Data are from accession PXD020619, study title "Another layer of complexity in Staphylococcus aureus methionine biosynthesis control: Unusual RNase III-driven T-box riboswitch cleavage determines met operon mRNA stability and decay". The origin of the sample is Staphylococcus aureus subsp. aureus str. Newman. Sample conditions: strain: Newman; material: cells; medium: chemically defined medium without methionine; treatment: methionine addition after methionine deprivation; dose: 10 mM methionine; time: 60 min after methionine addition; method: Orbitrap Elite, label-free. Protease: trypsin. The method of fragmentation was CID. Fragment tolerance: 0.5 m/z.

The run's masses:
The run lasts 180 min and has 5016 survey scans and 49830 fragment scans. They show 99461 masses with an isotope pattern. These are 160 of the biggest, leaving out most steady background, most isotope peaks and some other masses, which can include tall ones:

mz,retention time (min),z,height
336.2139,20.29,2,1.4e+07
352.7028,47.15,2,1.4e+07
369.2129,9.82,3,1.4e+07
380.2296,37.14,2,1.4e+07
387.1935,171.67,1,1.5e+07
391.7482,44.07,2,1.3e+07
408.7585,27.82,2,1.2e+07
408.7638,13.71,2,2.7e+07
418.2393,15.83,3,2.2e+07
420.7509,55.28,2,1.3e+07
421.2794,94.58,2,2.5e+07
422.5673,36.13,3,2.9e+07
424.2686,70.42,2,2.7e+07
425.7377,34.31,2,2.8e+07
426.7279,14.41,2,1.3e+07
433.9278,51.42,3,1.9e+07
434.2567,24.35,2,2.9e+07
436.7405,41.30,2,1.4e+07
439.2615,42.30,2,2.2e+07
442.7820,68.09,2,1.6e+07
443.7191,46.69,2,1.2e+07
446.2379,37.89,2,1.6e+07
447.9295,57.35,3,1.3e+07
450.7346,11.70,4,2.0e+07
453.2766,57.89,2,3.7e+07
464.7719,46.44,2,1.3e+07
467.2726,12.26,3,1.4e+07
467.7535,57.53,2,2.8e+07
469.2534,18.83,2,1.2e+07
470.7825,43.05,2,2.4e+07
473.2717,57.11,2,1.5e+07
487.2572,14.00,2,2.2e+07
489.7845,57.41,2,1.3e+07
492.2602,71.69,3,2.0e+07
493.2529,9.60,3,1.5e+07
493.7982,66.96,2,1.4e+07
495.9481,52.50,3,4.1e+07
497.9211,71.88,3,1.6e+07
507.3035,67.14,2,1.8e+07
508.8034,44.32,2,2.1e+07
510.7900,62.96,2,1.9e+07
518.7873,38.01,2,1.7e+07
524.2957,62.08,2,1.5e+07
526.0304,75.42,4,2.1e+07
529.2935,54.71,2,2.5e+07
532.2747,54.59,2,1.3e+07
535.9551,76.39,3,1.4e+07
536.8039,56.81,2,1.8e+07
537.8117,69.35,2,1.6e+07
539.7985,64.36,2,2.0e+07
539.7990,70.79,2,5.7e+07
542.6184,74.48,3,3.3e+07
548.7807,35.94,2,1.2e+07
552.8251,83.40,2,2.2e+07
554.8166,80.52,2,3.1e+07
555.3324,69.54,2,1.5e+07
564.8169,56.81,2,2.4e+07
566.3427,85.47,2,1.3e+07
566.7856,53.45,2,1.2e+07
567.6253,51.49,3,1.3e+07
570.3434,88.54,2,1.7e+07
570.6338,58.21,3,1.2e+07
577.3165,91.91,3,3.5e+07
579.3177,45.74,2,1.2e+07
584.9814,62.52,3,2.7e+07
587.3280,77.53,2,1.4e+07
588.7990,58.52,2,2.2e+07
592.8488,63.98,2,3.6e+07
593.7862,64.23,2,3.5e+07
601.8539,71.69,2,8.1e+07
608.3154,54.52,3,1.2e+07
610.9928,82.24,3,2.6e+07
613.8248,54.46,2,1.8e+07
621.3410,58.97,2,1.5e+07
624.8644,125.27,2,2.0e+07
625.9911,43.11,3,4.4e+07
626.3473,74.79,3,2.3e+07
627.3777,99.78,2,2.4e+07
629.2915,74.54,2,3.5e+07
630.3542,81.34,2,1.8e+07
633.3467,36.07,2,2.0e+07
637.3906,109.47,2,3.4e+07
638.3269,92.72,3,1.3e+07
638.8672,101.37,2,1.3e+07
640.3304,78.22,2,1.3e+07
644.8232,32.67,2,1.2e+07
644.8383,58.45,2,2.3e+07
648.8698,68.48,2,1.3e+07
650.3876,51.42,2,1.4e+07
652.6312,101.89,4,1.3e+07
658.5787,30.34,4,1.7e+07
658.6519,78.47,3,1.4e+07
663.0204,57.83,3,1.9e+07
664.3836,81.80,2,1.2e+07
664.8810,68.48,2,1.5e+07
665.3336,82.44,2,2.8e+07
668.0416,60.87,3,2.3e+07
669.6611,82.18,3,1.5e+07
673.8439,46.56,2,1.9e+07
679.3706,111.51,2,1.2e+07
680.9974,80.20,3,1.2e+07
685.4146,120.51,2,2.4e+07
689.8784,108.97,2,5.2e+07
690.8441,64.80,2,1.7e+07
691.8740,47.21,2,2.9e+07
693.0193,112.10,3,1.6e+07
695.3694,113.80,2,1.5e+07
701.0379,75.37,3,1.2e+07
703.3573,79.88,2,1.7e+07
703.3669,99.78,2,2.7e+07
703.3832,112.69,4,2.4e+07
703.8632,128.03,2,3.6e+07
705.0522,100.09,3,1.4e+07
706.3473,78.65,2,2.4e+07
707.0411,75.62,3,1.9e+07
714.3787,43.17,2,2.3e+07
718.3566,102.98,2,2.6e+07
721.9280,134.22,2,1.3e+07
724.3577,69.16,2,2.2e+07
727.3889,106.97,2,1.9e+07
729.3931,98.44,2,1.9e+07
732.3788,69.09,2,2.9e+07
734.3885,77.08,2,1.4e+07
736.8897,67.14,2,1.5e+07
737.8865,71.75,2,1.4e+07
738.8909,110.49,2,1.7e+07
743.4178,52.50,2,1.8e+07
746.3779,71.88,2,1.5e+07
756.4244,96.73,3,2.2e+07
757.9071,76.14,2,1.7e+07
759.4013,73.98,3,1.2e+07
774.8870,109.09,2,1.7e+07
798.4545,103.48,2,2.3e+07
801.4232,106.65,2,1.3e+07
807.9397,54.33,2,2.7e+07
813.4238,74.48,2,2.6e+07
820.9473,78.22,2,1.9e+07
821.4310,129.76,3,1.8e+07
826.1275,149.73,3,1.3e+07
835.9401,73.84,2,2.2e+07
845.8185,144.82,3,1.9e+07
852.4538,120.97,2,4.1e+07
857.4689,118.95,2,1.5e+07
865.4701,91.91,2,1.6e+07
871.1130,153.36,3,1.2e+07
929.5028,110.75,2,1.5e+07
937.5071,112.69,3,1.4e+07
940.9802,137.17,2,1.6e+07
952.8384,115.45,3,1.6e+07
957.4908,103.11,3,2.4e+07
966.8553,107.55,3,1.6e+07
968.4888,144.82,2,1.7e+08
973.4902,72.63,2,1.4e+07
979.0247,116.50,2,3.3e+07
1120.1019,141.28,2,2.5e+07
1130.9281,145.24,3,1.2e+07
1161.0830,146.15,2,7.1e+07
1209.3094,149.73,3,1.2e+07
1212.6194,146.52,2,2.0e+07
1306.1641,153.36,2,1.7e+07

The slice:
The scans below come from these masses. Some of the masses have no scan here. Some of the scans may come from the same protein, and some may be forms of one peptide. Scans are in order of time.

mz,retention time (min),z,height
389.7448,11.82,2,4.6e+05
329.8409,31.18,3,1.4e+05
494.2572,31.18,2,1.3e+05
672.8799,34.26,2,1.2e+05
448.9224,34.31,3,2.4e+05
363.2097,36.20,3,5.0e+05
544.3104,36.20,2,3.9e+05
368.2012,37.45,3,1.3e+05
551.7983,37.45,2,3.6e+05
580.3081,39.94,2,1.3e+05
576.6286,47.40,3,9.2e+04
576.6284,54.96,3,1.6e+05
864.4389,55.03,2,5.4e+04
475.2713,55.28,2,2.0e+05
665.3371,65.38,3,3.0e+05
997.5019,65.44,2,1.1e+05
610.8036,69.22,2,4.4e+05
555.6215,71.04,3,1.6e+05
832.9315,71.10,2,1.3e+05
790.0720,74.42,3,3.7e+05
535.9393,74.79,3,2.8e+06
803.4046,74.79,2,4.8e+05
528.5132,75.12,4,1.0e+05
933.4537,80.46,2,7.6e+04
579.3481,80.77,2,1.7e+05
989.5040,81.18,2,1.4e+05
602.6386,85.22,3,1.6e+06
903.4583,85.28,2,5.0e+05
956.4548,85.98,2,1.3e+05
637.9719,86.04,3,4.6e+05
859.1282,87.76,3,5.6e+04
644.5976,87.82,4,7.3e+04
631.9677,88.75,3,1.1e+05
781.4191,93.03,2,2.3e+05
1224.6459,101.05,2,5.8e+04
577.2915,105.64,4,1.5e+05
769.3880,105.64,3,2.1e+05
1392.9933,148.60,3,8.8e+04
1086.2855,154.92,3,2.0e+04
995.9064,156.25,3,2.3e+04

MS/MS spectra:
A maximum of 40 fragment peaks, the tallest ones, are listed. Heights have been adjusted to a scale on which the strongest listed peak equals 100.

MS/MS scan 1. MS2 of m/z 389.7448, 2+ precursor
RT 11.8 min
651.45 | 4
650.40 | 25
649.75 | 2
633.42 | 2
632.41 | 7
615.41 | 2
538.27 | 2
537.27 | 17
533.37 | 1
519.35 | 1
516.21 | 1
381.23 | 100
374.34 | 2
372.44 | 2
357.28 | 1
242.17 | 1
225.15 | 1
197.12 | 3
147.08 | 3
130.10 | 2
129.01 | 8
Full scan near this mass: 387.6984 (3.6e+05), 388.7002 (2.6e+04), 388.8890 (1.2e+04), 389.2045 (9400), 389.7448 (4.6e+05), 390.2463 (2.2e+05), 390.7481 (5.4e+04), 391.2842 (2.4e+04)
Annotated peaks: y1 +K 147.08 | y4 +GAV 374.34 | y5 +Y 537.27 | y6 +L 650.40 | b2 +KL 242.17 | b6 632.41 | y1-H2O 129.01 | b2-NH3 225.15 | b6-NH3 615.41 | precursor-H2O++ 381.23 | y5 13C 538.27 | y6 13C 651.45
Likeliest peptide: KLYGAVK (0.99)

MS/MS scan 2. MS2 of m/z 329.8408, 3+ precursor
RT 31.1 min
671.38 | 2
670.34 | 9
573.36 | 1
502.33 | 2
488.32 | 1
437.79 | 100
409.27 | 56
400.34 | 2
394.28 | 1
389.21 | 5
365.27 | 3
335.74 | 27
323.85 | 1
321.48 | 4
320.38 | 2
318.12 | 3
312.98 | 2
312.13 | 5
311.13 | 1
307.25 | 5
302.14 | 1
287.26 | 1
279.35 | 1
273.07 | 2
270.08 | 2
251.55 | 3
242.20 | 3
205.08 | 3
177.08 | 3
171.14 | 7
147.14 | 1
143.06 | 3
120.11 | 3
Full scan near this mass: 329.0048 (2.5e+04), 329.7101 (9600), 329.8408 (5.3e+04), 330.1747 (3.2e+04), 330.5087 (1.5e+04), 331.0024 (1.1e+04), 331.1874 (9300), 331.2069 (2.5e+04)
Annotated peaks: y3 +MSK 365.27 | y4 +H 502.33 | y4++ 251.55 | y6 +PA 670.34 | y6++ 335.74 | y7++ +F 409.27 | y8++ +G 437.79 | b2 +LG 171.14 | b3 +F 318.12 | b6++ +PAH 312.13 | a2 143.06 | F immonium 120.11 | y6 13C 671.38
Likeliest peptide: LGFPAHMSK (0.99)

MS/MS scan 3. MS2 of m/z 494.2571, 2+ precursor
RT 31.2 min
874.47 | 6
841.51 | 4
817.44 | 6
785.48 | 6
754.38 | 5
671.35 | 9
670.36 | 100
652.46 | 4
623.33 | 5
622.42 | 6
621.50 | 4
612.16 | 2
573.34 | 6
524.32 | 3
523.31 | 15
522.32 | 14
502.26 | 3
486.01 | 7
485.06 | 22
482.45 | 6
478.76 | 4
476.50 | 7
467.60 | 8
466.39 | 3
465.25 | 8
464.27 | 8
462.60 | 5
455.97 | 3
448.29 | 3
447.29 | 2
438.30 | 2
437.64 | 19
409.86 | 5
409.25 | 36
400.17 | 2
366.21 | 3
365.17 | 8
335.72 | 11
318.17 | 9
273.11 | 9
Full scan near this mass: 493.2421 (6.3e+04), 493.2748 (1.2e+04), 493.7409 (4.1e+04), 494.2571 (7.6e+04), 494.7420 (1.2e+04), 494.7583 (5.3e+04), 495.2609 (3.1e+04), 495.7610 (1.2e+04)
Same neutral mass as scan 2, at another charge and at about the same time. Recurring here: scan 2's b3, y3, y4, y6, y6++, y7++ and y8++.
Annotated peaks: y3 +MSK 365.17 | y4 +H 502.26 | y5 +A 573.34 | y6 +P 670.36 | y6++ 335.72 | y7 +F 817.44 | y7++ 409.25 | y8 +G 874.47 | y8++ 437.64 | b3 +LGF 318.17 | b6 +PAH 623.33 | b7 +M 754.38 | b8 +S 841.51 | y3 13C 366.21 | y6 13C 671.35
Likeliest peptide: LGFPAHMSK (0.99)

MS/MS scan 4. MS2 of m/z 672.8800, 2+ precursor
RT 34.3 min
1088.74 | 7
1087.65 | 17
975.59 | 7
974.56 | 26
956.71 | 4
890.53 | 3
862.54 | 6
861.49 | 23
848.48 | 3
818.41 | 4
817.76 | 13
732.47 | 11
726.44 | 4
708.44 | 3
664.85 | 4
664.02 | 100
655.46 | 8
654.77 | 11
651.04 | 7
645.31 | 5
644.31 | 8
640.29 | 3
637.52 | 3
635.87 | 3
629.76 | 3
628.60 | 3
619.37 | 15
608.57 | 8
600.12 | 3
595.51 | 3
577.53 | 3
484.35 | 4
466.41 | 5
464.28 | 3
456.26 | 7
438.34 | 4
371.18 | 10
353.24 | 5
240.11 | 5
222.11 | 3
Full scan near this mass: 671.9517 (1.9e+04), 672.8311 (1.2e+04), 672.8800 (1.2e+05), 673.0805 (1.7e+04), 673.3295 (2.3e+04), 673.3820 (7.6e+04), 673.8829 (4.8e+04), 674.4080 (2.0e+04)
Annotated peaks: y4 456.26 | y5 +Y 619.37 | y6 +I 732.47 | y7 +E 861.49 | y8 +I 974.56 | y9 +I 1087.65 | y10++ +K 608.57 | b3 +EKI 371.18 | b4 +I 484.35 | b6 +EI 726.44 | y4-H2O 438.34 | b2-H2O 240.11 | b3-H2O 353.24 | b4-H2O 466.41 | b5-H2O 595.51 | b6-H2O 708.44 | precursor-H2O++ 664.02 | y7 13C 862.54 | y8 13C 975.59 | y9 13C 1088.74
Likeliest peptide: EKIIEIYHATK (0.99)

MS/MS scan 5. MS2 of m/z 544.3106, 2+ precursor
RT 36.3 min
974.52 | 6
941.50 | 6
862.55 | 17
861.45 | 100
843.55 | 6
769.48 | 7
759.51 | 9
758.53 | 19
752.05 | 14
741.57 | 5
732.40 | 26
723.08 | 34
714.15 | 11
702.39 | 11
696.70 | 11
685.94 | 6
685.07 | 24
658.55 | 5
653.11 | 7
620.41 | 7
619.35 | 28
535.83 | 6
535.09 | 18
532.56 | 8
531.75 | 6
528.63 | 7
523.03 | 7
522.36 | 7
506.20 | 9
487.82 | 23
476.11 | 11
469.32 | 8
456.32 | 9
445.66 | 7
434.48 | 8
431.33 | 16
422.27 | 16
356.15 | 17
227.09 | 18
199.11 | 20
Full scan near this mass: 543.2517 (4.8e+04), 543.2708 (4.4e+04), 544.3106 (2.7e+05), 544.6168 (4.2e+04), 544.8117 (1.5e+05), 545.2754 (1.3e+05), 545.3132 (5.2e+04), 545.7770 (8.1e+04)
Against scan 4, this peptide measures about 257.14 Da lighter. The peaks in common include scan 4's y4, y5, y6, y7 and y8. Shifted by that mass: scan 4's b4 to 227.09 (b2 here), b6 to 469.32 (b4 here).
Annotated peaks: y4 456.32 | y5 +Y 619.35 | y6 +I 732.40 | y7 +E 861.45 | y7++ 431.33 | y8 +I 974.52 | y8++ 487.82 | b2 +II 227.09 | b3 +E 356.15 | b4 +I 469.32 | b6 +YH 769.48 | b8 +AT 941.50 | y7-H2O 843.55 | y7-H2O++ 422.27 | a2 199.11 | y5 13C 620.41 | y7 13C 862.55
Likeliest peptide: IIEIYHATK (0.99)

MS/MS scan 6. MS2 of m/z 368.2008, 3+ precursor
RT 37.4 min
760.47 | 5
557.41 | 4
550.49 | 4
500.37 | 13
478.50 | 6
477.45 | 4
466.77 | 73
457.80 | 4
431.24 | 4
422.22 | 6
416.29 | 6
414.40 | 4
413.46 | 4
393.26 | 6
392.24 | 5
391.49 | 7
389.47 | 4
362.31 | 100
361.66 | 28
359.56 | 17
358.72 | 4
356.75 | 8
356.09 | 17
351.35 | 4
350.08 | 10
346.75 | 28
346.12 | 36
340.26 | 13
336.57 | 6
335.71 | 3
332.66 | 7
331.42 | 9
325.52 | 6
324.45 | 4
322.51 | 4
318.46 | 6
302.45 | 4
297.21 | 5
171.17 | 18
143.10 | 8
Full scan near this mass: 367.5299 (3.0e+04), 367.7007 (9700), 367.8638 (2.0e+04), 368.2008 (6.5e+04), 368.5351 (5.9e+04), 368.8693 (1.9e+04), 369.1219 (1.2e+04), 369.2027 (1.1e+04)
Annotated peaks: y3 +VFK 393.26 | y7++ 416.29 | y8++ +T 466.77 | b2 +GL 171.17 | b7++ 356.09 | b7-H2O++ 346.75 | a2 143.10 | precursor-H2O+++ 362.31
Likeliest peptide: GLTSHDVVFK (0.90)

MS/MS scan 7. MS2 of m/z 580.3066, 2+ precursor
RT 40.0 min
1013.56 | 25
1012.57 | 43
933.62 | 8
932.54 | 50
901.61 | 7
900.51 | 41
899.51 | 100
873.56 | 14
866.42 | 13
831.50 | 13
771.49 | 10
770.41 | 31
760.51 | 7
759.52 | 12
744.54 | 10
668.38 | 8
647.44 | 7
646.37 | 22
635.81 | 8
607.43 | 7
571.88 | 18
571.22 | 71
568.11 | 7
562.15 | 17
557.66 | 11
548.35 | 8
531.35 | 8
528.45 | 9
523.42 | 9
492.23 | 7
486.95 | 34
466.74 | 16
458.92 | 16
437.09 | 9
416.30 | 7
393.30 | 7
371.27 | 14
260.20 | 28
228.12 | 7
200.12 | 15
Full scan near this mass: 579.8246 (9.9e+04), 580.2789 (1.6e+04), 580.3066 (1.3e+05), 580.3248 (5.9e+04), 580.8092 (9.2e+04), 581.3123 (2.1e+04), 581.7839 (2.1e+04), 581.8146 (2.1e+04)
Against scan 6, the neutral mass is about 57.02 Da heavier. Shared peaks include that scan's y3 and y8++. Moved by the same mass: that scan's b2 to 228.12.
Annotated peaks: y3 +VFK 393.30 | y4 +V 492.23 | y5 +D 607.43 | y6 +H 744.54 | y7 +S 831.50 | y8 +T 932.54 | y8++ 466.74 | y9++ +L 523.42 | b2 +[Carbamidomethyl]-GL 228.12 | b4 +TS 416.30 | b6 +HD 668.38 | b8 +VV 866.42 | b9 +F 1013.56 | a2 200.12 | precursor-H2O++ 571.22 | y8 13C 933.62
Likeliest peptide: [Carbamidomethyl]-GLTSHDVVFK (0.75); alternatively none of these (0.25)

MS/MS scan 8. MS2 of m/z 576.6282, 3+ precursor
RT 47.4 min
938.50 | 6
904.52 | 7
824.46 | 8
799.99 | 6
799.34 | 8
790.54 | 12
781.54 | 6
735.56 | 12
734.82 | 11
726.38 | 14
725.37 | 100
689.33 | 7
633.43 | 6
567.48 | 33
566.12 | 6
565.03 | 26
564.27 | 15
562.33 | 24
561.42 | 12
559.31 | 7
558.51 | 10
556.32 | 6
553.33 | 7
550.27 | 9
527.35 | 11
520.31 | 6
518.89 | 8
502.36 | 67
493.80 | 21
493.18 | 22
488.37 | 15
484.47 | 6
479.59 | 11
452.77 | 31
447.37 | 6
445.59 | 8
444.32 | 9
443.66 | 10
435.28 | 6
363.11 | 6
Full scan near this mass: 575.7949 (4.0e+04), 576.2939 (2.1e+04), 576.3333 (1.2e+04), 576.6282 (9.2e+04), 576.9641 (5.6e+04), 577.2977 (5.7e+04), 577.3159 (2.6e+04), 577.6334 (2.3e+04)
Annotated peaks: y4 447.37 | y5 +D 562.33 | y6 +Y 725.37 | y7 +V 824.46 | y8 +N 938.50 | y9++ +T 520.31 | b5 561.42 | b8 +GAT 790.54 | b9 +N 904.52 | b9++ 452.77 | b10++ +V 502.36 | y6 13C 726.38
Likeliest peptide: [Carbamidomethyl]-VGHLPGATNVYDVNSK (0.25); alternatively VGH[Carbamidomethyl]LPGATNVYDVNSK (0.15); alternatively none of these (0.60)

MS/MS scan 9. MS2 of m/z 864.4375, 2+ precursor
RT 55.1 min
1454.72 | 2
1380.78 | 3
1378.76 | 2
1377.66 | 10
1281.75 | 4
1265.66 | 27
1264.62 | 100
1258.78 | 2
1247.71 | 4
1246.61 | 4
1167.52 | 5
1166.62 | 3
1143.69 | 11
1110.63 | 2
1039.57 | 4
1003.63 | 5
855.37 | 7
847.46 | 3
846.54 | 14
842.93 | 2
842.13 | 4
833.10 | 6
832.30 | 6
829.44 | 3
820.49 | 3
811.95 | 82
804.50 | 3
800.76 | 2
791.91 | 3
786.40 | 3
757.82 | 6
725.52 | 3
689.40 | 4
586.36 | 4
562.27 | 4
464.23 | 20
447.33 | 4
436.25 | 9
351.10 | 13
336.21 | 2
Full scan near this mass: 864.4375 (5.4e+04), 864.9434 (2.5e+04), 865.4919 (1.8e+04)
Annotated peaks: y4 447.33 | y5 +D 562.27 | y6 +Y 725.52 | y9 +TNV 1039.57 | y10 +A 1110.63 | y11 +G 1167.52 | y12 +P 1264.62 | y13 +L 1377.66 | y14++ +H 757.82 | y15++ +G 786.40 | b3 +[Carbamidomethyl]-VGH 351.10 | b4 +L 464.23 | b7 +PGA 689.40 | b10 +TNV 1003.63 | b11 +Y 1166.62 | b12 +D 1281.75 | b13 +V 1380.78 | y12-H2O 1246.61 | a4 436.25 | precursor-H2O++ 855.37 | y12 13C 1265.66 | y13 13C 1378.76
Likeliest peptide: [Carbamidomethyl]-VGHLPGATNVYDVNSK (0.85); alternatively none of these (0.15)

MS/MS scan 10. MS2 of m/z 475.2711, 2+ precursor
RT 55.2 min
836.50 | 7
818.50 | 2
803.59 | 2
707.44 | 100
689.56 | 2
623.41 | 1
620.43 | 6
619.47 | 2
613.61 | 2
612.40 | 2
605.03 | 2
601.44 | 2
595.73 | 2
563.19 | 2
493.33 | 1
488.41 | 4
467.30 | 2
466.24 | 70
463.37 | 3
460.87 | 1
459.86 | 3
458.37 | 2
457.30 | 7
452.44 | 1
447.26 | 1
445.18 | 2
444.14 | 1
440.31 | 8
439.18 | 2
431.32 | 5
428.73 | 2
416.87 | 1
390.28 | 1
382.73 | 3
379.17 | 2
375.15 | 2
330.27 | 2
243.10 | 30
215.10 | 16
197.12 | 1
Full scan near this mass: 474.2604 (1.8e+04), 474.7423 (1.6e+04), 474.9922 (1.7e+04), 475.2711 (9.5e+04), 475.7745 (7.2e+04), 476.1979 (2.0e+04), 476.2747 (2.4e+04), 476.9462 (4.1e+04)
Annotated peaks: y6 620.43 | y7 +S 707.44 | y8 +E 836.50 | b2 +IE 243.10 | b3 +S 330.27 | y4-H2O 488.41 | a2 215.10 | precursor-H2O++ 466.24
Likeliest peptide: IESGGFVLK (0.99)

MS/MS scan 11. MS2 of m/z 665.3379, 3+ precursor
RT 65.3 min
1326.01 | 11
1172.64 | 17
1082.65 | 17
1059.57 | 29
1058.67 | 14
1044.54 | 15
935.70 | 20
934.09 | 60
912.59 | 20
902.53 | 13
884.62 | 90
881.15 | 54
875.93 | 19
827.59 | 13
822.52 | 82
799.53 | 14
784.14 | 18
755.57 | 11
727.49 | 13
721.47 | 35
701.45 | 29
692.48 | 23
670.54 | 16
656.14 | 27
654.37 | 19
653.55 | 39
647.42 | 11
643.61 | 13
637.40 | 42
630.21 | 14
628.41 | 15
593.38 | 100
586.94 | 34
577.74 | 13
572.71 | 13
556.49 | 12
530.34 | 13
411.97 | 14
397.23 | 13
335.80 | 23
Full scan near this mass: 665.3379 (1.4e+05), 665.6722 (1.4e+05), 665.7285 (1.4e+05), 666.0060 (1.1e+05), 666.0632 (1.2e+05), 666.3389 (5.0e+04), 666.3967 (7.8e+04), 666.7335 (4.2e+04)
Annotated peaks: y3 +YSK 397.23 | y5 +PV 593.38 | y6 +Q 721.47 | y7 +T 822.52 | y7++ 411.97 | y8 +I 935.70 | y9 +F 1082.65 | b8 912.59 | b9 +F 1059.57 | b9++ 530.34 | b10 +I 1172.64 | b10++ 586.94 | b11++ +T 637.40 | b12++ +Q 701.45 | b14++ +PV 799.53 | b15++ +Y 881.15 | b11-H2O++ 628.41 | b12-H2O++ 692.48
Likeliest peptide: KIESGM[Oxidation]SYFITQPVYSK (0.90)

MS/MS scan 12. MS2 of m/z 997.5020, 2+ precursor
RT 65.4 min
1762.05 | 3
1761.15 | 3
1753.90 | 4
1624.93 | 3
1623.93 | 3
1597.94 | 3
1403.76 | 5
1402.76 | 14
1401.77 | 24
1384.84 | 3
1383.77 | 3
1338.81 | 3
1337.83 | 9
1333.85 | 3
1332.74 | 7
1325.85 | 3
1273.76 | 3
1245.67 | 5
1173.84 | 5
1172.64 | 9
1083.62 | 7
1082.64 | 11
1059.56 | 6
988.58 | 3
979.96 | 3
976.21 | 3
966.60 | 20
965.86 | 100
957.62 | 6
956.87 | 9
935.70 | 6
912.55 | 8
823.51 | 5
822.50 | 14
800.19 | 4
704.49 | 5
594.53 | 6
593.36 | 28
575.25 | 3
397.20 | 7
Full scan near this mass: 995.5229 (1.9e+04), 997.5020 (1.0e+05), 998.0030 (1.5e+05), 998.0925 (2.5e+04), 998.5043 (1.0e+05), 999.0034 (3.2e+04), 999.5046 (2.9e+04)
Same neutral mass as scan 11, in a different charge state and at about the same time. Shared peaks include that scan's b8, b9, b10, y3, y5, y7, y8 and y9.
Annotated peaks: y3 +YSK 397.20 | y5 +PV 593.36 | y7 +TQ 822.50 | y8 +I 935.70 | y9 +F 1082.64 | y11 +SY 1332.74 | y14 +SGM[Oxidation] 1623.93 | b8 912.55 | b9 +F 1059.56 | b10 +I 1172.64 | b11 +T 1273.76 | b12 +Q 1401.77 | b14 +PV 1597.94 | y6-NH3 704.49 | b12-H2O 1383.77 | precursor-H2O++ 988.58 | y5 13C 594.53 | y7 13C 823.51 | y9 13C 1083.62 | y11 13C 1333.85 | b12 13C 1402.76 | y14 13C 1624.93
Likeliest peptide: KIESGM[Oxidation]SYFITQPVYSK (0.99)

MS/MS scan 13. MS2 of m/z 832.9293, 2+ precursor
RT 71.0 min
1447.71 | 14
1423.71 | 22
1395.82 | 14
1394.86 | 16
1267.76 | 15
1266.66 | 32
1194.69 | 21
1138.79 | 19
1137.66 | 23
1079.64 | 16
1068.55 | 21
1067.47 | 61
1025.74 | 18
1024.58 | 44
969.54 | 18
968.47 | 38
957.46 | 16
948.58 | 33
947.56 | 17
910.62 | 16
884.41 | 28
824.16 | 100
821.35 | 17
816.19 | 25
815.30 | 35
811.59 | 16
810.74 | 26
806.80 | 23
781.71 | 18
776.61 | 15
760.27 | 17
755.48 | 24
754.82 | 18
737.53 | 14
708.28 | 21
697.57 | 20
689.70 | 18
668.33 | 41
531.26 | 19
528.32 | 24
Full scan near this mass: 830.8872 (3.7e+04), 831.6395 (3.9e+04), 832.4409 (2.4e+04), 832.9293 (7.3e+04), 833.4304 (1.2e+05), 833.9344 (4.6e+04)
Annotated peaks: y6 708.28 | y7 +I 821.35 | y8 +F 968.47 | y9 +V 1067.47 | y12 +DQI 1423.71 | y13++ +K 776.61 | b6 697.57 | precursor-H2O++ 824.16 | y8 13C 969.54 | y9 13C 1068.55
Likeliest peptide: IKDQIVFIDDDSEK (0.90)

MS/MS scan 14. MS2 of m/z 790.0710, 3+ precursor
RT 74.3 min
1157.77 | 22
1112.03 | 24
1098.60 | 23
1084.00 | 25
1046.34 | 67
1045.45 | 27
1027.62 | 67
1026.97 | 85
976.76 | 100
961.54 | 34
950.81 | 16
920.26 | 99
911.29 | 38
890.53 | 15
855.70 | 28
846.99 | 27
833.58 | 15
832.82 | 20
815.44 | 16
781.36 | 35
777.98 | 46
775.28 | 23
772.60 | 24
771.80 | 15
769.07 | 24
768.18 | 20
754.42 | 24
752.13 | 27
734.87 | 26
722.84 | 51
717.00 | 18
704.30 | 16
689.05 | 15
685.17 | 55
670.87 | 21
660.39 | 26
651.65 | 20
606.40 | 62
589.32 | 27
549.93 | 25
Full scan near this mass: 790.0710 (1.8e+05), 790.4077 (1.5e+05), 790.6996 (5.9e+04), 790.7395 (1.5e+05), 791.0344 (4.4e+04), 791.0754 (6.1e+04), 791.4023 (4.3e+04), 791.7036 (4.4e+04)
Annotated peaks: y5 589.32 | y6 +D 704.30 | y8 +EQ 961.54 | y9 +H 1098.60 | y10++ +L 606.40 | y11++ +E 670.87 | y12++ +K 734.87 | y14++ +QI 855.70 | y15++ +E 920.26 | y16++ +L 976.76 | y16+++ 651.65 | y17++ +T 1026.97 | y17+++ 685.17 | y18++ +L 1084.00 | y18+++ 722.84 | b10 1157.77 | b13++ +LHE 769.07 | b14++ +Q 832.82 | b15++ +D 890.53 | b19++ 1112.03 | y7-NH3 815.44 | y9++ or b14-H2O+++ 549.93
Likeliest peptide: DSLTLEQIKELHEQDSLQNK (0.99)

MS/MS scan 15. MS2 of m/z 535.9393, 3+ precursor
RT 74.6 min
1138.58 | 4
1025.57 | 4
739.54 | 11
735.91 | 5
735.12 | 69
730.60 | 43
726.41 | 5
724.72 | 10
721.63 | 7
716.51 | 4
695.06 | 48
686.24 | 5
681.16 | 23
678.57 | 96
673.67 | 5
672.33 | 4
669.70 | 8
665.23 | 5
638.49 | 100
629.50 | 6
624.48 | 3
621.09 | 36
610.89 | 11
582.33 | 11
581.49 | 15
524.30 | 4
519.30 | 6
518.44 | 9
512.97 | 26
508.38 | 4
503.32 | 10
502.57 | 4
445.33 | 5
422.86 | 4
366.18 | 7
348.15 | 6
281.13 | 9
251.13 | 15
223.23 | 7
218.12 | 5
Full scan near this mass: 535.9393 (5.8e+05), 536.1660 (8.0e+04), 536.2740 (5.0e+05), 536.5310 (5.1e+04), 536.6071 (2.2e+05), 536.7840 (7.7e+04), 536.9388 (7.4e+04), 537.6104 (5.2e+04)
Annotated peaks: y2 +AK 218.12 | y4 +NI 445.33 | y8++ 512.97 | y10++ +TD 621.09 | y11++ +D 678.57 | y12++ +L 735.12 | b2 +HL 251.13 | b3 +D 366.18 | b9++ 581.49 | b10++ +N 638.49 | b11++ +I 695.06 | b12++ +A 730.60 | b3-H2O 348.15 | b10-H2O++ 629.50
Likeliest peptide: HLDTDRFFENIAK (0.99)

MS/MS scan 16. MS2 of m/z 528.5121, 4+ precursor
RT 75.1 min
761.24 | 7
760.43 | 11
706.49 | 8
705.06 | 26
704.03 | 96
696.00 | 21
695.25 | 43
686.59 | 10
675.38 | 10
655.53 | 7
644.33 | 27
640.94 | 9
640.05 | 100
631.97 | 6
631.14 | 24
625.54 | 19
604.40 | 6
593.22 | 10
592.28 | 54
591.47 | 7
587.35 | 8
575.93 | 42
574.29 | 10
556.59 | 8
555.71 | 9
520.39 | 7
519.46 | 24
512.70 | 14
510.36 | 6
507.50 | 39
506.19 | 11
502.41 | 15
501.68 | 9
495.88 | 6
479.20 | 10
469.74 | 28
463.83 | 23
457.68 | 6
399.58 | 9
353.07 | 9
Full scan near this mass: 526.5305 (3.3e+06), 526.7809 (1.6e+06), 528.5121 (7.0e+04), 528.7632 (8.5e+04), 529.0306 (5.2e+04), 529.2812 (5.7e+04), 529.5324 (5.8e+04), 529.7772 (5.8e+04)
Annotated peaks: y9++ 502.41 | y11++ +QF 640.05 | y13++ +LQ 760.43 | y13+++ 507.50 | y5 or y10++ 575.93
Likeliest peptide: M[Oxidation]SDEILQQFEAVKDDKAK (0.99)

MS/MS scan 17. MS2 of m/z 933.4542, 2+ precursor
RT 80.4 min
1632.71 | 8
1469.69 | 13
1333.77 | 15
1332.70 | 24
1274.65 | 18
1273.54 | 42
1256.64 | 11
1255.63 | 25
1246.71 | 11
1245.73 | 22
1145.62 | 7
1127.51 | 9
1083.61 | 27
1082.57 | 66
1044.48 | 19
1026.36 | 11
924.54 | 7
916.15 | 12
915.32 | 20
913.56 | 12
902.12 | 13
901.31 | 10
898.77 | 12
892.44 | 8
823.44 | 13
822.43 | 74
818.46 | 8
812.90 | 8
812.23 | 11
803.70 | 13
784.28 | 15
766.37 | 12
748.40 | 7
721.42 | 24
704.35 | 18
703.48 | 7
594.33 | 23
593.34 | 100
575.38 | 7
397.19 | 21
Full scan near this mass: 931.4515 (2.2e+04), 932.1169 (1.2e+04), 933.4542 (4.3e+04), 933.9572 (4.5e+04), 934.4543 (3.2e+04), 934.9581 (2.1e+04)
Compared with scan 12, this peptide measures about 128.10 Da lighter. The peaks in common include that scan's y3, y5, y7, y9 and y11. Moved by the same mass: that scan's b8 to 784.28 (b7 here), b10 to 1044.48 (b9 here), b11 to 1145.62 (b10 here), b12 to 1273.54 (b11 here), b14 to 1469.69 (b13 here).
Annotated peaks: y3 +YSK 397.19 | y5 +PV 593.34 | y6 +Q 721.42 | y7 +T 822.43 | y9 +FI 1082.57 | y10 +Y 1245.73 | y11 +S 1332.70 | b7 784.28 | b9 +FI 1044.48 | b10 +T 1145.62 | b11 +Q 1273.54 | b13 +PV 1469.69 | b14 +Y 1632.71 | y5-H2O 575.38 | y6-H2O 703.48 | y6-NH3 704.35 | b7-H2O 766.37 | b9-H2O 1026.36 | b10-H2O 1127.51 | b11-H2O 1255.63 | precursor-H2O++ 924.54 | y5 13C 594.33 | y7 13C 823.44 | y9 13C 1083.61 | y10 13C 1246.71 | b11-H2O 13C 1256.64 | b11 13C 1274.65 | y11 13C 1333.77
Likeliest peptide: IESGM[Oxidation]SYFITQPVYSK (0.99)

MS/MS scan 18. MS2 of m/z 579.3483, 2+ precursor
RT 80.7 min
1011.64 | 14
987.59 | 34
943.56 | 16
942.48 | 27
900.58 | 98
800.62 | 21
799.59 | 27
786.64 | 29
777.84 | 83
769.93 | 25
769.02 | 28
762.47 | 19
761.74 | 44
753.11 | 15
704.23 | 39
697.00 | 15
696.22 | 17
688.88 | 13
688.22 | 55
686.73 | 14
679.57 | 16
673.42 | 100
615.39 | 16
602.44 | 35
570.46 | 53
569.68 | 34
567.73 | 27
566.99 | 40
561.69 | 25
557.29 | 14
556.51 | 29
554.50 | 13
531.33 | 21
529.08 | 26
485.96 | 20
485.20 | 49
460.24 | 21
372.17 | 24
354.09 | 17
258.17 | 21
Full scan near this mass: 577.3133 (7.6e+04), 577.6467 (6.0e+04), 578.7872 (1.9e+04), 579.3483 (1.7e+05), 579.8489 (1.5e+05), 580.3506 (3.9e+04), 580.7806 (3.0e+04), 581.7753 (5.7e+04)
Annotated peaks: y4 460.24 | y5 +A 531.33 | y6 +A 602.44 | y7 +A 673.42 | y8 +I 786.64 | y9 +N 900.58 | y10 +S 987.59 | b2 +[Carbamidomethyl]-IS 258.17 | b3 +N 372.17 | b4 +I 485.20 | b10 1011.64 | precursor-H2O++ 570.46
Likeliest peptide: [Carbamidomethyl]-ISNIAAASLIK (0.80); alternatively none of these (0.20)

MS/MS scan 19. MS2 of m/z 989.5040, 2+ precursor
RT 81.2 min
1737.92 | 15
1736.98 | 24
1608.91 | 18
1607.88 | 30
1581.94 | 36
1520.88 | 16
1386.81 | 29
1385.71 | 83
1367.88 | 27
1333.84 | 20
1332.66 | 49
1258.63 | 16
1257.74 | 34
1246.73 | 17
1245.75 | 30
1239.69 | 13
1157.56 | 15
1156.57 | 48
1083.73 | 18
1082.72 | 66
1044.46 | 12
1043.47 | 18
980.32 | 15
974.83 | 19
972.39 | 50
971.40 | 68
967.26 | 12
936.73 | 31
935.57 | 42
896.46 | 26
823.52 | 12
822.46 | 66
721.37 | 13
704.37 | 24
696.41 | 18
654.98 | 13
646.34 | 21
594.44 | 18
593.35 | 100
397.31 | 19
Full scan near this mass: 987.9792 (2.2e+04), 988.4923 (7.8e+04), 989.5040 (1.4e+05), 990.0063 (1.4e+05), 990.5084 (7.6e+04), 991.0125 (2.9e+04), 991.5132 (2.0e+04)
Relative to scan 12, this peptide measures about 16.00 Da lighter. The peaks in common include scan 12's y3, y5, y7, y8, y9 and y11. Shifted by that mass: that scan's b8 to 896.46, b9 to 1043.47, b10 to 1156.57, b11 to 1257.74, b12 to 1385.71.
Annotated peaks: y3 +YSK 397.31 | y5 +PV 593.35 | y6 +Q 721.37 | y7 +T 822.46 | y8 +I 935.57 | y9 +F 1082.72 | y10 +Y 1245.75 | y11 +S 1332.66 | y13 +GM 1520.88 | y14 +S 1607.88 | y15 +E 1736.98 | b6 646.34 | b8 +SY 896.46 | b9 +F 1043.47 | b10 +I 1156.57 | b11 +T 1257.74 | b12 +Q 1385.71 | b14 +PV 1581.94 | y6-NH3 704.37 | b11-H2O 1239.69 | b12-H2O 1367.88 | precursor-H2O++ 980.32 | y5 13C 594.44 | y7 13C 823.52 | y8 13C 936.73 | b9 13C 1044.46 | y9 13C 1083.73 | b10 13C 1157.56 | y10 13C 1246.73 | b11 13C 1258.63 | y11 13C 1333.84 | b12 13C 1386.81 | y14 13C 1608.91 | y15 13C 1737.92
Likeliest peptide: KIESGMSYFITQPVYSK (0.99)

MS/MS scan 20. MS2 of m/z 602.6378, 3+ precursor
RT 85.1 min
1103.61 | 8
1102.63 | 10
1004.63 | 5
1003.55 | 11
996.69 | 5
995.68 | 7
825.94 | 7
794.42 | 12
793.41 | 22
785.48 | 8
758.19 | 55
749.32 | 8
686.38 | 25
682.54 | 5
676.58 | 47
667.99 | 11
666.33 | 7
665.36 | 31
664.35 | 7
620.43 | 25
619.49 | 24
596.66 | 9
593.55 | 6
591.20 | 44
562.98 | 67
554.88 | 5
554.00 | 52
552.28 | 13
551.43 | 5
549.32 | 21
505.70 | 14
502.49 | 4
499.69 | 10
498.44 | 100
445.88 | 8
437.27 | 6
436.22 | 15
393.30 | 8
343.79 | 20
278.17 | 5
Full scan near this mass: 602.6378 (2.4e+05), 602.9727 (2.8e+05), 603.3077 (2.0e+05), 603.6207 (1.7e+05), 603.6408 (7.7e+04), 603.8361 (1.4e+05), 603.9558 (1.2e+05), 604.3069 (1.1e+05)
Annotated peaks: y3 +TC[Carbamidomethyl]R 436.22 | y4 +I 549.32 | y5 +H 686.38 | y5++ 343.79 | y6 +V 785.48 | y6++ 393.30 | y8 +PL 995.68 | y8++ 498.44 | y9++ +E 562.98 | y10++ +I 619.49 | y11++ +N 676.58 | y12++ +Y 758.19 | y12+++ 505.70 | b5 682.54 | b5-H2O 664.35 | b5-NH3 665.36 | b6-H2O 793.41 | b8-H2O 1003.55 | b8-H2O++ 502.49 | b9-H2O 1102.63 | b10-H2O++ 620.43 | b4-NH3 or b9-H2O++ 552.28 | y9-H2O++ or y13-H2O+++ 554.00 | y12-H2O++ or y12-NH3++ 749.32 | precursor-H2O+++ 596.66 | b5-NH3 13C 666.33 | b6-H2O 13C 794.42 | y8 13C 996.69 | b8-H2O 13C 1004.63
Likeliest peptide: QYYNIEPLVHITC[Carbamidomethyl]R (0.99)

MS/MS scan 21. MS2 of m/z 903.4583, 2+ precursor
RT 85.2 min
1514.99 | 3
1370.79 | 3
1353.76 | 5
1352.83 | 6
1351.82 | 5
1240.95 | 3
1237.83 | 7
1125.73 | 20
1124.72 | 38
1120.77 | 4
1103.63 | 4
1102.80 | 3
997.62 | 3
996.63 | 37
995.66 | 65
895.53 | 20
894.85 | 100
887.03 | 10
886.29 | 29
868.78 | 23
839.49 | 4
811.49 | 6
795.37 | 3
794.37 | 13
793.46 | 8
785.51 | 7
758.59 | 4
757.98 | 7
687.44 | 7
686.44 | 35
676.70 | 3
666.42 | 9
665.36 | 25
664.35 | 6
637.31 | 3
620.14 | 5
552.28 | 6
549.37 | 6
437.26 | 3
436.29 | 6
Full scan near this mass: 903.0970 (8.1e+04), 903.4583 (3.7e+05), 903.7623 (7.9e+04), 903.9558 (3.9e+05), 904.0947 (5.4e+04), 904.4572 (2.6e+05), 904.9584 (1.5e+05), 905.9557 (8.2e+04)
Same neutral mass as scan 20, at another charge and at about the same time. Shared peaks include scan 20's y3, y4, y5, y6, y8, y11++ and y12++.
Annotated peaks: y3 +TC[Carbamidomethyl]R 436.29 | y4 +I 549.37 | y5 +H 686.44 | y6 +V 785.51 | y8 +PL 995.66 | y9 +E 1124.72 | y10 +I 1237.83 | y11 +N 1351.82 | y11++ 676.70 | y12 +Y 1514.99 | y12++ 757.98 | y13++ +Y 839.49 | b6 811.49 | b9 +PLV 1120.77 | b11 +HI 1370.79 | b4-NH3 552.28 | b5-H2O 664.35 | b5-NH3 665.36 | b6-H2O 793.46 | b6-NH3 794.37 | b9-NH3 1103.63 | b11-H2O 1352.83 | precursor-H2O++ 894.85 | b5-NH3 13C 666.42 | y5 13C 687.44 | b6-NH3 13C 795.37 | y8 13C 996.63 | y9 13C 1125.73
Likeliest peptide: QYYNIEPLVHITC[Carbamidomethyl]R (0.99)

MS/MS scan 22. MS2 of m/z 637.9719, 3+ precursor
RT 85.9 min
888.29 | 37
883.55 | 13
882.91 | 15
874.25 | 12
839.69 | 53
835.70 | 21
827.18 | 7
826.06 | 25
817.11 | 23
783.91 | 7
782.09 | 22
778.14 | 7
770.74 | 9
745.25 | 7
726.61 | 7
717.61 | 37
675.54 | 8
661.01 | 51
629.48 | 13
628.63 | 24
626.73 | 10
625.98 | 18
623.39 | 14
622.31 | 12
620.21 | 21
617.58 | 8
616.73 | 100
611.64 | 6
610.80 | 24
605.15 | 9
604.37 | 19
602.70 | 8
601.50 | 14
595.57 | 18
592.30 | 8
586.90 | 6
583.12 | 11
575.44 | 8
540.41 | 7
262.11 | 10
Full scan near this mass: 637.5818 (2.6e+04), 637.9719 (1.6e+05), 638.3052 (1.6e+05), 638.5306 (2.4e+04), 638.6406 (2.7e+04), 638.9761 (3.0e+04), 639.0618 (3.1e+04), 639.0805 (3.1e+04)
Annotated peaks: y2 +DK 262.11 | y6 675.54 | y9++ +QFE 540.41 | y11++ +LQ 661.01 | y12++ +I 717.61 | y13++ +E 782.09 | y14++ +D 839.69 | y15++ +S 882.91 | b5 592.30 | b14++ 826.06 | b14-H2O++ 817.11 | y5 or y10++ 604.37
Likeliest peptide: M[Oxidation]SDEILQQFEAVKDDK (0.99)

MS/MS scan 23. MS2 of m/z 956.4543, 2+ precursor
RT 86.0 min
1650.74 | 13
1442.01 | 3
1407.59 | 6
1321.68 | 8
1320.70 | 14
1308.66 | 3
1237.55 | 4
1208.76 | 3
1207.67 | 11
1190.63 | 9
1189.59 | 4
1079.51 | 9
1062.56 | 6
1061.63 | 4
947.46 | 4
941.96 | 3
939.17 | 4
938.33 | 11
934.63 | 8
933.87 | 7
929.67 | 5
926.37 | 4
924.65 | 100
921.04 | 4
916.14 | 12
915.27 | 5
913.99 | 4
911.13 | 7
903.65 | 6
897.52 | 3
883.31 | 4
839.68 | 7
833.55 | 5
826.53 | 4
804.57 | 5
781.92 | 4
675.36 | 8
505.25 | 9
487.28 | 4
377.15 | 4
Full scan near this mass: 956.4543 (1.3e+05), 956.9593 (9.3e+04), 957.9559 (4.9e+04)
Annotated peaks: y3 +DDK 377.15 | y4 +K 505.25 | y6 +AV 675.36 | y7 +E 804.57 | y9 +QF 1079.51 | y10 +Q 1207.67 | y11 +L 1320.70 | y13++ +EI 781.92 | b7 833.55 | b10 +QFE 1237.55 | b11 +A 1308.66 | b12 +V 1407.59 | b14 +KD 1650.74 | y4-H2O 487.28 | y9-H2O 1061.63 | y9-NH3 1062.56 | y10-H2O 1189.59 | y10-NH3 1190.63 | precursor-H2O++ 947.46 | y10 13C 1208.76 | y11 13C 1321.68
Likeliest peptide: M[Oxidation]SDEILQQFEAVKDDK (0.99)

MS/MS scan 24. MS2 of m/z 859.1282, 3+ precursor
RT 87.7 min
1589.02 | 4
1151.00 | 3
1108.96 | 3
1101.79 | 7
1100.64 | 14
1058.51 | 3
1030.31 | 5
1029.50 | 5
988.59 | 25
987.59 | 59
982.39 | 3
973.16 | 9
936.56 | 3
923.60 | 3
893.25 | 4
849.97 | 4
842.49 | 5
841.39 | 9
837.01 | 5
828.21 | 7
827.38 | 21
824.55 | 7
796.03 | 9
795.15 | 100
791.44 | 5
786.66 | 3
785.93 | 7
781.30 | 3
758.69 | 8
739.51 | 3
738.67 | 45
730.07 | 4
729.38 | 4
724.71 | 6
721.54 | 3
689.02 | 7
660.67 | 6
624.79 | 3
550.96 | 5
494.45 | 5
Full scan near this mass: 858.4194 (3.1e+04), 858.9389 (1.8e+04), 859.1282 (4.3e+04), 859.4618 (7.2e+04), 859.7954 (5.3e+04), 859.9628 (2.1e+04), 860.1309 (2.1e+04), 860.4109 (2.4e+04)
Annotated peaks: y7 791.44 | y9 +PV 987.59 | y9++ 494.45 | y10 +L 1100.64 | y10++ 550.96 | y16++ 827.38 | b9 923.60 | b12++ +PEV 624.79 | b13++ +A 660.67 | b14++ +G 689.02 | b15++ +V 738.67 | b16 +L 1589.02 | b16++ 795.15 | b18++ +PV 893.25 | b19++ +C[Carbamidomethyl] 973.16 | b20++ +I 1029.50 | b23++ +GNA 1151.00 | y9 13C 988.59 | y10 13C 1101.79
Likeliest peptide: KIGHTGTLDPEVAGVLPVC[Carbamidomethyl]IGNATR (0.90)

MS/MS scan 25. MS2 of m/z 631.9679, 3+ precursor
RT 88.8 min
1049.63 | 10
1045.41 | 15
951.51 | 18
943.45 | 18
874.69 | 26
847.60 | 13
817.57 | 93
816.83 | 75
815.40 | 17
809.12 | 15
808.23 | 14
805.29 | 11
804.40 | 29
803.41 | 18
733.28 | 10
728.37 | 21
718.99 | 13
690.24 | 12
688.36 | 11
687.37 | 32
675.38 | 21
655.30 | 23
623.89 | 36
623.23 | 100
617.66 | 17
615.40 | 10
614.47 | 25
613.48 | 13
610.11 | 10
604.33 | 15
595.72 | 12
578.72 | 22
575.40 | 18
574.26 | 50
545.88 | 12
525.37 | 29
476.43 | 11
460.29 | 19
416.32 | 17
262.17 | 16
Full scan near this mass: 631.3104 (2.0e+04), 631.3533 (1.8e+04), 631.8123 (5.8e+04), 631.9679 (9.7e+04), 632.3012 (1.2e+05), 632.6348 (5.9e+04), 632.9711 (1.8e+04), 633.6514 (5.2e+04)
Annotated peaks: y2 +DK 262.17 | y5 +VKD 604.33 | y6 +A 675.38 | y7 +E 804.40 | y8 +F 951.51 | y8++ 476.43 | b5 574.26 | b6 +L 687.37 | b7 +Q 815.40 | b8 +Q 943.45 | b9++ +F 545.88 | b14++ 816.83 | b15++ +D 874.69 | b5 13C 575.40 | b6 13C 688.36 | y7 13C 805.29
Likeliest peptide: M[Oxidation]SD[Dehydrated]EILQQFEAVKDDK (0.35); alternatively M[Oxidation]SDE[Dehydrated]ILQQFEAVKDDK (0.30); alternatively M[Oxidation]S[Dehydrated]DEILQQFEAVKDDK (0.25); alternatively none of these (0.10)

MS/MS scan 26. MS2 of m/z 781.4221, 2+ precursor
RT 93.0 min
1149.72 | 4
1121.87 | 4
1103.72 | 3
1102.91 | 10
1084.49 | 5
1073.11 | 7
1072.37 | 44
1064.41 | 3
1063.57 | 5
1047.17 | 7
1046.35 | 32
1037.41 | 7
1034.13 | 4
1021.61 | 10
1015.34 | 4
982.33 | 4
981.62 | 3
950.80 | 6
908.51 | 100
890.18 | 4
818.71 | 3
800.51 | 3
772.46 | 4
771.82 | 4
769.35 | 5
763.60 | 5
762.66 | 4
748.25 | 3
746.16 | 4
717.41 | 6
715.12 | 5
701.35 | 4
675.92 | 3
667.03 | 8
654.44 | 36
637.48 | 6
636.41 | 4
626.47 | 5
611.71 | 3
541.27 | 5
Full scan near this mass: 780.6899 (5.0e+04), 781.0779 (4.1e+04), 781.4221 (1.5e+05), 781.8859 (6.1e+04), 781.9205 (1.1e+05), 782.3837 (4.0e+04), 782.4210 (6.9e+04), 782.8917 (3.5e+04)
Annotated peaks: y8 908.51 | y9 +I 1021.61 | y10 +Q 1149.72 | b5 541.27 | b6 +I 654.44 | b6-H2O 636.41 | b6-NH3 637.48 | a6 626.47 | precursor-H2O++ 772.46
Likeliest peptide: GIIEQIPPMYSSVK (0.60); alternatively none of these (0.40)

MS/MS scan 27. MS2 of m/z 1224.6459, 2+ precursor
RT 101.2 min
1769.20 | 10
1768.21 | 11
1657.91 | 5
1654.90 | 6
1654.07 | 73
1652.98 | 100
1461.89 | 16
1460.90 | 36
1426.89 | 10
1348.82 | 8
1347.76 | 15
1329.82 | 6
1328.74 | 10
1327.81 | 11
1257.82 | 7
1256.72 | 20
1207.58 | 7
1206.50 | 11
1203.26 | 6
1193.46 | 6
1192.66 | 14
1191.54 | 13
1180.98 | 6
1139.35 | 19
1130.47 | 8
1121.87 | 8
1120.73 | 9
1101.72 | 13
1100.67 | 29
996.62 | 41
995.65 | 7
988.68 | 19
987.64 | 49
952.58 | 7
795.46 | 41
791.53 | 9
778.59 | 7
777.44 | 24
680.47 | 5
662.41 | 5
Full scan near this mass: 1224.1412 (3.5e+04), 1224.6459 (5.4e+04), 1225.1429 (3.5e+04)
Annotated peaks: y7 791.53 | y9 +PV 987.64 | y10 +L 1100.67 | y12 +GV 1256.72 | y13 +A 1327.81 | y14 +V 1426.89 | y16 +PE 1652.98 | y22++ 1139.35 | b7 680.47 | b8 +D 795.46 | b11 +PEV 1120.73 | b14 +AGV 1347.76 | b15 +L 1460.90 | b7-H2O 662.41 | b8-H2O 777.44 | y9 13C 988.68 | y10 13C 1101.72 | b11 13C 1121.87 | y12 13C 1257.82 | y13 13C 1328.74 | b14 13C 1348.82 | b15 13C 1461.89 | y16 13C 1654.07
Likeliest peptide: IGHTGTLDPEVAGVLPVC[Carbamidomethyl]IGNATR with an M+1 precursor (0.90)

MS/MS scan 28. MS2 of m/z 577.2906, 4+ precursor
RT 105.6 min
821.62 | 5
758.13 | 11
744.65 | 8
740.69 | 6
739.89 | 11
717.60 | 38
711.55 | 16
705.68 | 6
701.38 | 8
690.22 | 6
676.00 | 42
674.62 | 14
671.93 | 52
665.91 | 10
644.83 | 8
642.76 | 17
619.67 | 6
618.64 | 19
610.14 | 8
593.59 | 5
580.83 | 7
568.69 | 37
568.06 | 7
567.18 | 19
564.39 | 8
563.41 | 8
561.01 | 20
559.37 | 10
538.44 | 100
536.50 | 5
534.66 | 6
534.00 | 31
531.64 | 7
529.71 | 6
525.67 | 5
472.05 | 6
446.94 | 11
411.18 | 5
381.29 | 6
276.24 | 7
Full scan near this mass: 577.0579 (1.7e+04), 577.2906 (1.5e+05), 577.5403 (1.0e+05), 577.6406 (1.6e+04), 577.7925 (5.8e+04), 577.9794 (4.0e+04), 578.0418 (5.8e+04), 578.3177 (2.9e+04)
Annotated peaks: y7++ 446.94 | y9++ +ID 561.01 | y10++ +D 618.64 | y11++ +D 676.00 | y12++ +K 739.89 | y18+++ 717.60 | b6 567.18 | b10++ 536.50 | y16+++ or b17+++ 642.76 | y17+++ or b18+++ 671.93 | b6 13C 568.06
Likeliest peptide: GVHSADFNKDDIDRLLESFK (0.99)

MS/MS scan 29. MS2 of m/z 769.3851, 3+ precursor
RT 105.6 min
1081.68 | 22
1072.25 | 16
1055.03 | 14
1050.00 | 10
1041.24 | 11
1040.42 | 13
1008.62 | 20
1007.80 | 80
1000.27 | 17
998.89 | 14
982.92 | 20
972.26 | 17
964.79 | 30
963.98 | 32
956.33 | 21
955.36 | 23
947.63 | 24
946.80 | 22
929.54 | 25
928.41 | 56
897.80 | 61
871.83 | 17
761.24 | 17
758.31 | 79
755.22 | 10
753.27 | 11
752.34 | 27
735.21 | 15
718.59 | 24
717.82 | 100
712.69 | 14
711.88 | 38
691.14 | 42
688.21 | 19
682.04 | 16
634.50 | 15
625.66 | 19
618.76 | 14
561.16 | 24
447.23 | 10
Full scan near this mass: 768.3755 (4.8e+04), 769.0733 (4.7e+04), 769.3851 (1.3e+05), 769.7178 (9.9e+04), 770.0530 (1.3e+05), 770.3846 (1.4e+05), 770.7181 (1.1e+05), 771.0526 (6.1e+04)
Annotated peaks: y10++ 618.76 | y15++ 928.41 | y18+++ +HSA 717.82
Likeliest peptide: GVHSADFNKDDIDRLLESFK (0.90)

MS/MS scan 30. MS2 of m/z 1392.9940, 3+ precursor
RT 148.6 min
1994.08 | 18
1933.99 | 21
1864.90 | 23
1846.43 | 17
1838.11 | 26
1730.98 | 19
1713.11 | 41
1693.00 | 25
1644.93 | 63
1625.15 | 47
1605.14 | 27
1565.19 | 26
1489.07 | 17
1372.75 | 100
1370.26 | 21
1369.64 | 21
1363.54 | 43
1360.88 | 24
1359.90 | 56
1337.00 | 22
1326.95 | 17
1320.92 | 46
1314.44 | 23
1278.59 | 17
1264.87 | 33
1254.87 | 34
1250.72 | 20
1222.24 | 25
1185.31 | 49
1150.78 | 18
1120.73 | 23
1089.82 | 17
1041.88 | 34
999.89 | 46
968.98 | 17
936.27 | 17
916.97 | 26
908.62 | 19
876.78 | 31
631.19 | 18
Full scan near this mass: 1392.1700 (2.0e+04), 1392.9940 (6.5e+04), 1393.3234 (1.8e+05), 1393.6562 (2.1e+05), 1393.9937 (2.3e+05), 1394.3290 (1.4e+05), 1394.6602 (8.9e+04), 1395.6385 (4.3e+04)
Annotated peaks: no ion series assigned
Likeliest peptide: no reliable match

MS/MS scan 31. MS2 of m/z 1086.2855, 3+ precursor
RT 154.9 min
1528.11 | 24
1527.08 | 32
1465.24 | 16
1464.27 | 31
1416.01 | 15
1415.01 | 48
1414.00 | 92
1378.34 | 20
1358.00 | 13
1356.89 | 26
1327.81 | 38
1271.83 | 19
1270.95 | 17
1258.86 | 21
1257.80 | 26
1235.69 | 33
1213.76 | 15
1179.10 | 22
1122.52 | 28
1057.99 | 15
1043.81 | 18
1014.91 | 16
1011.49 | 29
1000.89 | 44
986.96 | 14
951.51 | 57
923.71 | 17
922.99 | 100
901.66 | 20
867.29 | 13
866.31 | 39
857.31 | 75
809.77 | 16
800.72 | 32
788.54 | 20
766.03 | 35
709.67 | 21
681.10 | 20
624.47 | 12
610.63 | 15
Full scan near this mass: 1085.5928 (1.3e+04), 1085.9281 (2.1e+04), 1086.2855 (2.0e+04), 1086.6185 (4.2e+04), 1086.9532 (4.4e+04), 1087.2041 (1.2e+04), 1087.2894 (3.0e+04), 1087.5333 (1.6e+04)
Annotated peaks: y8 788.54 | y9 +L 901.66 | y12 +NEI 1257.80 | y13 +V 1356.89 | y14 +G 1414.00 | y15 +I 1527.08 | b11++ 624.47 | b12++ +L 681.10 | b13++ +G 709.67 | b14++ +L 766.03 | b15++ +S 809.77 | b16++ +L 866.31 | b17++ +I 922.99 | b18++ +G 951.51 | b19++ +V 1000.89 | b20++ +N 1057.99 | b22++ +EI 1179.10 | b23++ +L 1235.69 | b24++ +A 1270.95 | b28++ 1464.27 | b15-H2O++ 800.72 | b16-H2O++ 857.31 | b21++ or y22-NH3++ 1122.52 | y12 13C 1258.86 | y13 13C 1358.00 | y14 13C 1415.01 | y15 13C 1528.11
Likeliest peptide: DRNLIGLQSHLLGLSLIGVNEILAITGDPSK (0.99)

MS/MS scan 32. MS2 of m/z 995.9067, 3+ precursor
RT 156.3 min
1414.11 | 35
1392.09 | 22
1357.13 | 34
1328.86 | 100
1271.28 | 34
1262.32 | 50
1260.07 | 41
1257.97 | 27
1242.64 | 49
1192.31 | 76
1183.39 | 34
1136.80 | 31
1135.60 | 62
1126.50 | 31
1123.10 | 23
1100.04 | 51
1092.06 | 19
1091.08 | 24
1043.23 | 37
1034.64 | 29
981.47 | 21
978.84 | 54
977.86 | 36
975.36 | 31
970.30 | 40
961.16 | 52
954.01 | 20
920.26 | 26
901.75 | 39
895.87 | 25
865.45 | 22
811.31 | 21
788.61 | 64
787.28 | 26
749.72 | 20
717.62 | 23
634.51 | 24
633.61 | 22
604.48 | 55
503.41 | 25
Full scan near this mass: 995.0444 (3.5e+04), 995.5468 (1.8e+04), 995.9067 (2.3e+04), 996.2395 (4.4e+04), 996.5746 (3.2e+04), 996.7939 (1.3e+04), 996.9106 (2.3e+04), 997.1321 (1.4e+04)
Relative to scan 31, this peptide measures about 271.14 Da lighter. The peaks in common include that scan's y8, y9, y12, y13 and y14. Shifted by that mass, divided by the ion's charge: that scan's b17++ to 787.28 (b15++ here), b19++ to 865.45 (b17++ here), b22++ to 1043.23 (b20++ here), b23++ to 1100.04 (b21++ here), b24++ to 1135.60 (b22++ here).
Annotated peaks: y5 503.41 | y6 +T 604.48 | y7 +I 717.62 | y8 +A 788.61 | y9 +L 901.75 | y12 +NEI 1257.97 | y13 +V 1357.13 | y14 +G 1414.11 | b12 1260.07 | b15++ +SLI 787.28 | b17++ +GV 865.45 | b20++ +NEI 1043.23 | b21++ +L 1100.04 | b22++ +A 1135.60 | b24++ +IT 1242.64 | b21-H2O++ 1091.08
Likeliest peptide: NLIGLQSHLLGLSLIGVNEILAITGDPSK (0.90)

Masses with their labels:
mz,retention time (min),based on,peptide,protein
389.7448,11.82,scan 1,KLYGAVK,metH
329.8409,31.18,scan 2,LGFPAHMSK,truB
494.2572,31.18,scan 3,LGFPAHMSK,truB
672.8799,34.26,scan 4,EKIIEIYHATK,metH
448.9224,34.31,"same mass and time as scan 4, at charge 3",EKIIEIYHATK,metH
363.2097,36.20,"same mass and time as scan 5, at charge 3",IIEIYHATK,metH
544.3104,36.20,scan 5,IIEIYHATK,metH
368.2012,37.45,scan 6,GLTSHDVVFK,truB
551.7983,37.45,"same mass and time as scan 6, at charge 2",GLTSHDVVFK,truB
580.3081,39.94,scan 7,[Carbamidomethyl]-GLTSHDVVFK (uncertain),"truB, if the peptide is right"
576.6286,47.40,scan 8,[Carbamidomethyl]-VGHLPGATNVYDVNSK (only a guess),"metH, if the peptide is right"
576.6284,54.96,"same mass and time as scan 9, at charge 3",[Carbamidomethyl]-VGHLPGATNVYDVNSK,metH
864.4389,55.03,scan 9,[Carbamidomethyl]-VGHLPGATNVYDVNSK,metH
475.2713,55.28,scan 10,IESGGFVLK,truB
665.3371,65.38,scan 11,KIESGM[Oxidation]SYFITQPVYSK,metH
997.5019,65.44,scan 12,KIESGM[Oxidation]SYFITQPVYSK,metH
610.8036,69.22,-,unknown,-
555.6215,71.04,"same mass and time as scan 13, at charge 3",IKDQIVFIDDDSEK,truB
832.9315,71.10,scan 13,IKDQIVFIDDDSEK,truB
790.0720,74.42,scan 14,DSLTLEQIKELHEQDSLQNK,truB
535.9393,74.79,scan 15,HLDTDRFFENIAK,metH
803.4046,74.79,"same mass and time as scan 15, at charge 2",HLDTDRFFENIAK,metH
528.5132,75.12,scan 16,M[Oxidation]SDEILQQFEAVKDDKAK,metH
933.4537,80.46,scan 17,IESGM[Oxidation]SYFITQPVYSK,metH
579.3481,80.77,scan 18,[Carbamidomethyl]-ISNIAAASLIK (uncertain),"metH, if the peptide is right"
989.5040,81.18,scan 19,KIESGMSYFITQPVYSK,metH
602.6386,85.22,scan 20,QYYNIEPLVHITC[Carbamidomethyl]R,metH
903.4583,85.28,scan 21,QYYNIEPLVHITC[Carbamidomethyl]R,metH
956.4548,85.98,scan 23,M[Oxidation]SDEILQQFEAVKDDK,metH
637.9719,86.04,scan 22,M[Oxidation]SDEILQQFEAVKDDK,metH
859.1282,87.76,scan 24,KIGHTGTLDPEVAGVLPVC[Carbamidomethyl]IGNATR,truB
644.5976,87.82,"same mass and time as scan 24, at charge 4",KIGHTGTLDPEVAGVLPVC[Carbamidomethyl]IGNATR,truB
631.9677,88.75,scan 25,M[Oxidation]SD[Dehydrated]EILQQFEAVKDDK (site uncertain),metH
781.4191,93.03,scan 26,GIIEQIPPMYSSVK (uncertain),"truB, if the peptide is right"
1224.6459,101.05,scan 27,IGHTGTLDPEVAGVLPVC[Carbamidomethyl]IGNATR with an M+1 precursor,truB
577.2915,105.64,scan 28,GVHSADFNKDDIDRLLESFK,truB
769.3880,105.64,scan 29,GVHSADFNKDDIDRLLESFK,truB
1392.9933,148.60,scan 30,unknown,-
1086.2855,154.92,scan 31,DRNLIGLQSHLLGLSLIGVNEILAITGDPSK,metH
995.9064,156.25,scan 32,NLIGLQSHLLGLSLIGVNEILAITGDPSK,metH

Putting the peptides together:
- Scans 1, 4, 5, 9, 11, 12, 15, 16, 17, 19, 20, 21, 22, 23, 25, 31 and 32: 12 peptides of 5-methyltetrahydrofolate-homocysteine methyltransferase (metH, A0A0H3KAS5). These scans cover residues 332-344, 376-436, 474-480, 485-512 and 543-560 of its 613 residues. Scans 8 and 18 may belong here too.
- Scans 2, 3, 6, 10, 13, 14, 24, 27, 28 and 29: 8 peptides of tRNA pseudouridine synthase B (truB, A6QGH0). These scans cover residues 13-22, 31-55, 91-110, 190-198, 202-230 and 270-283 of its 305 residues. Scans 7 and 26 may belong here too.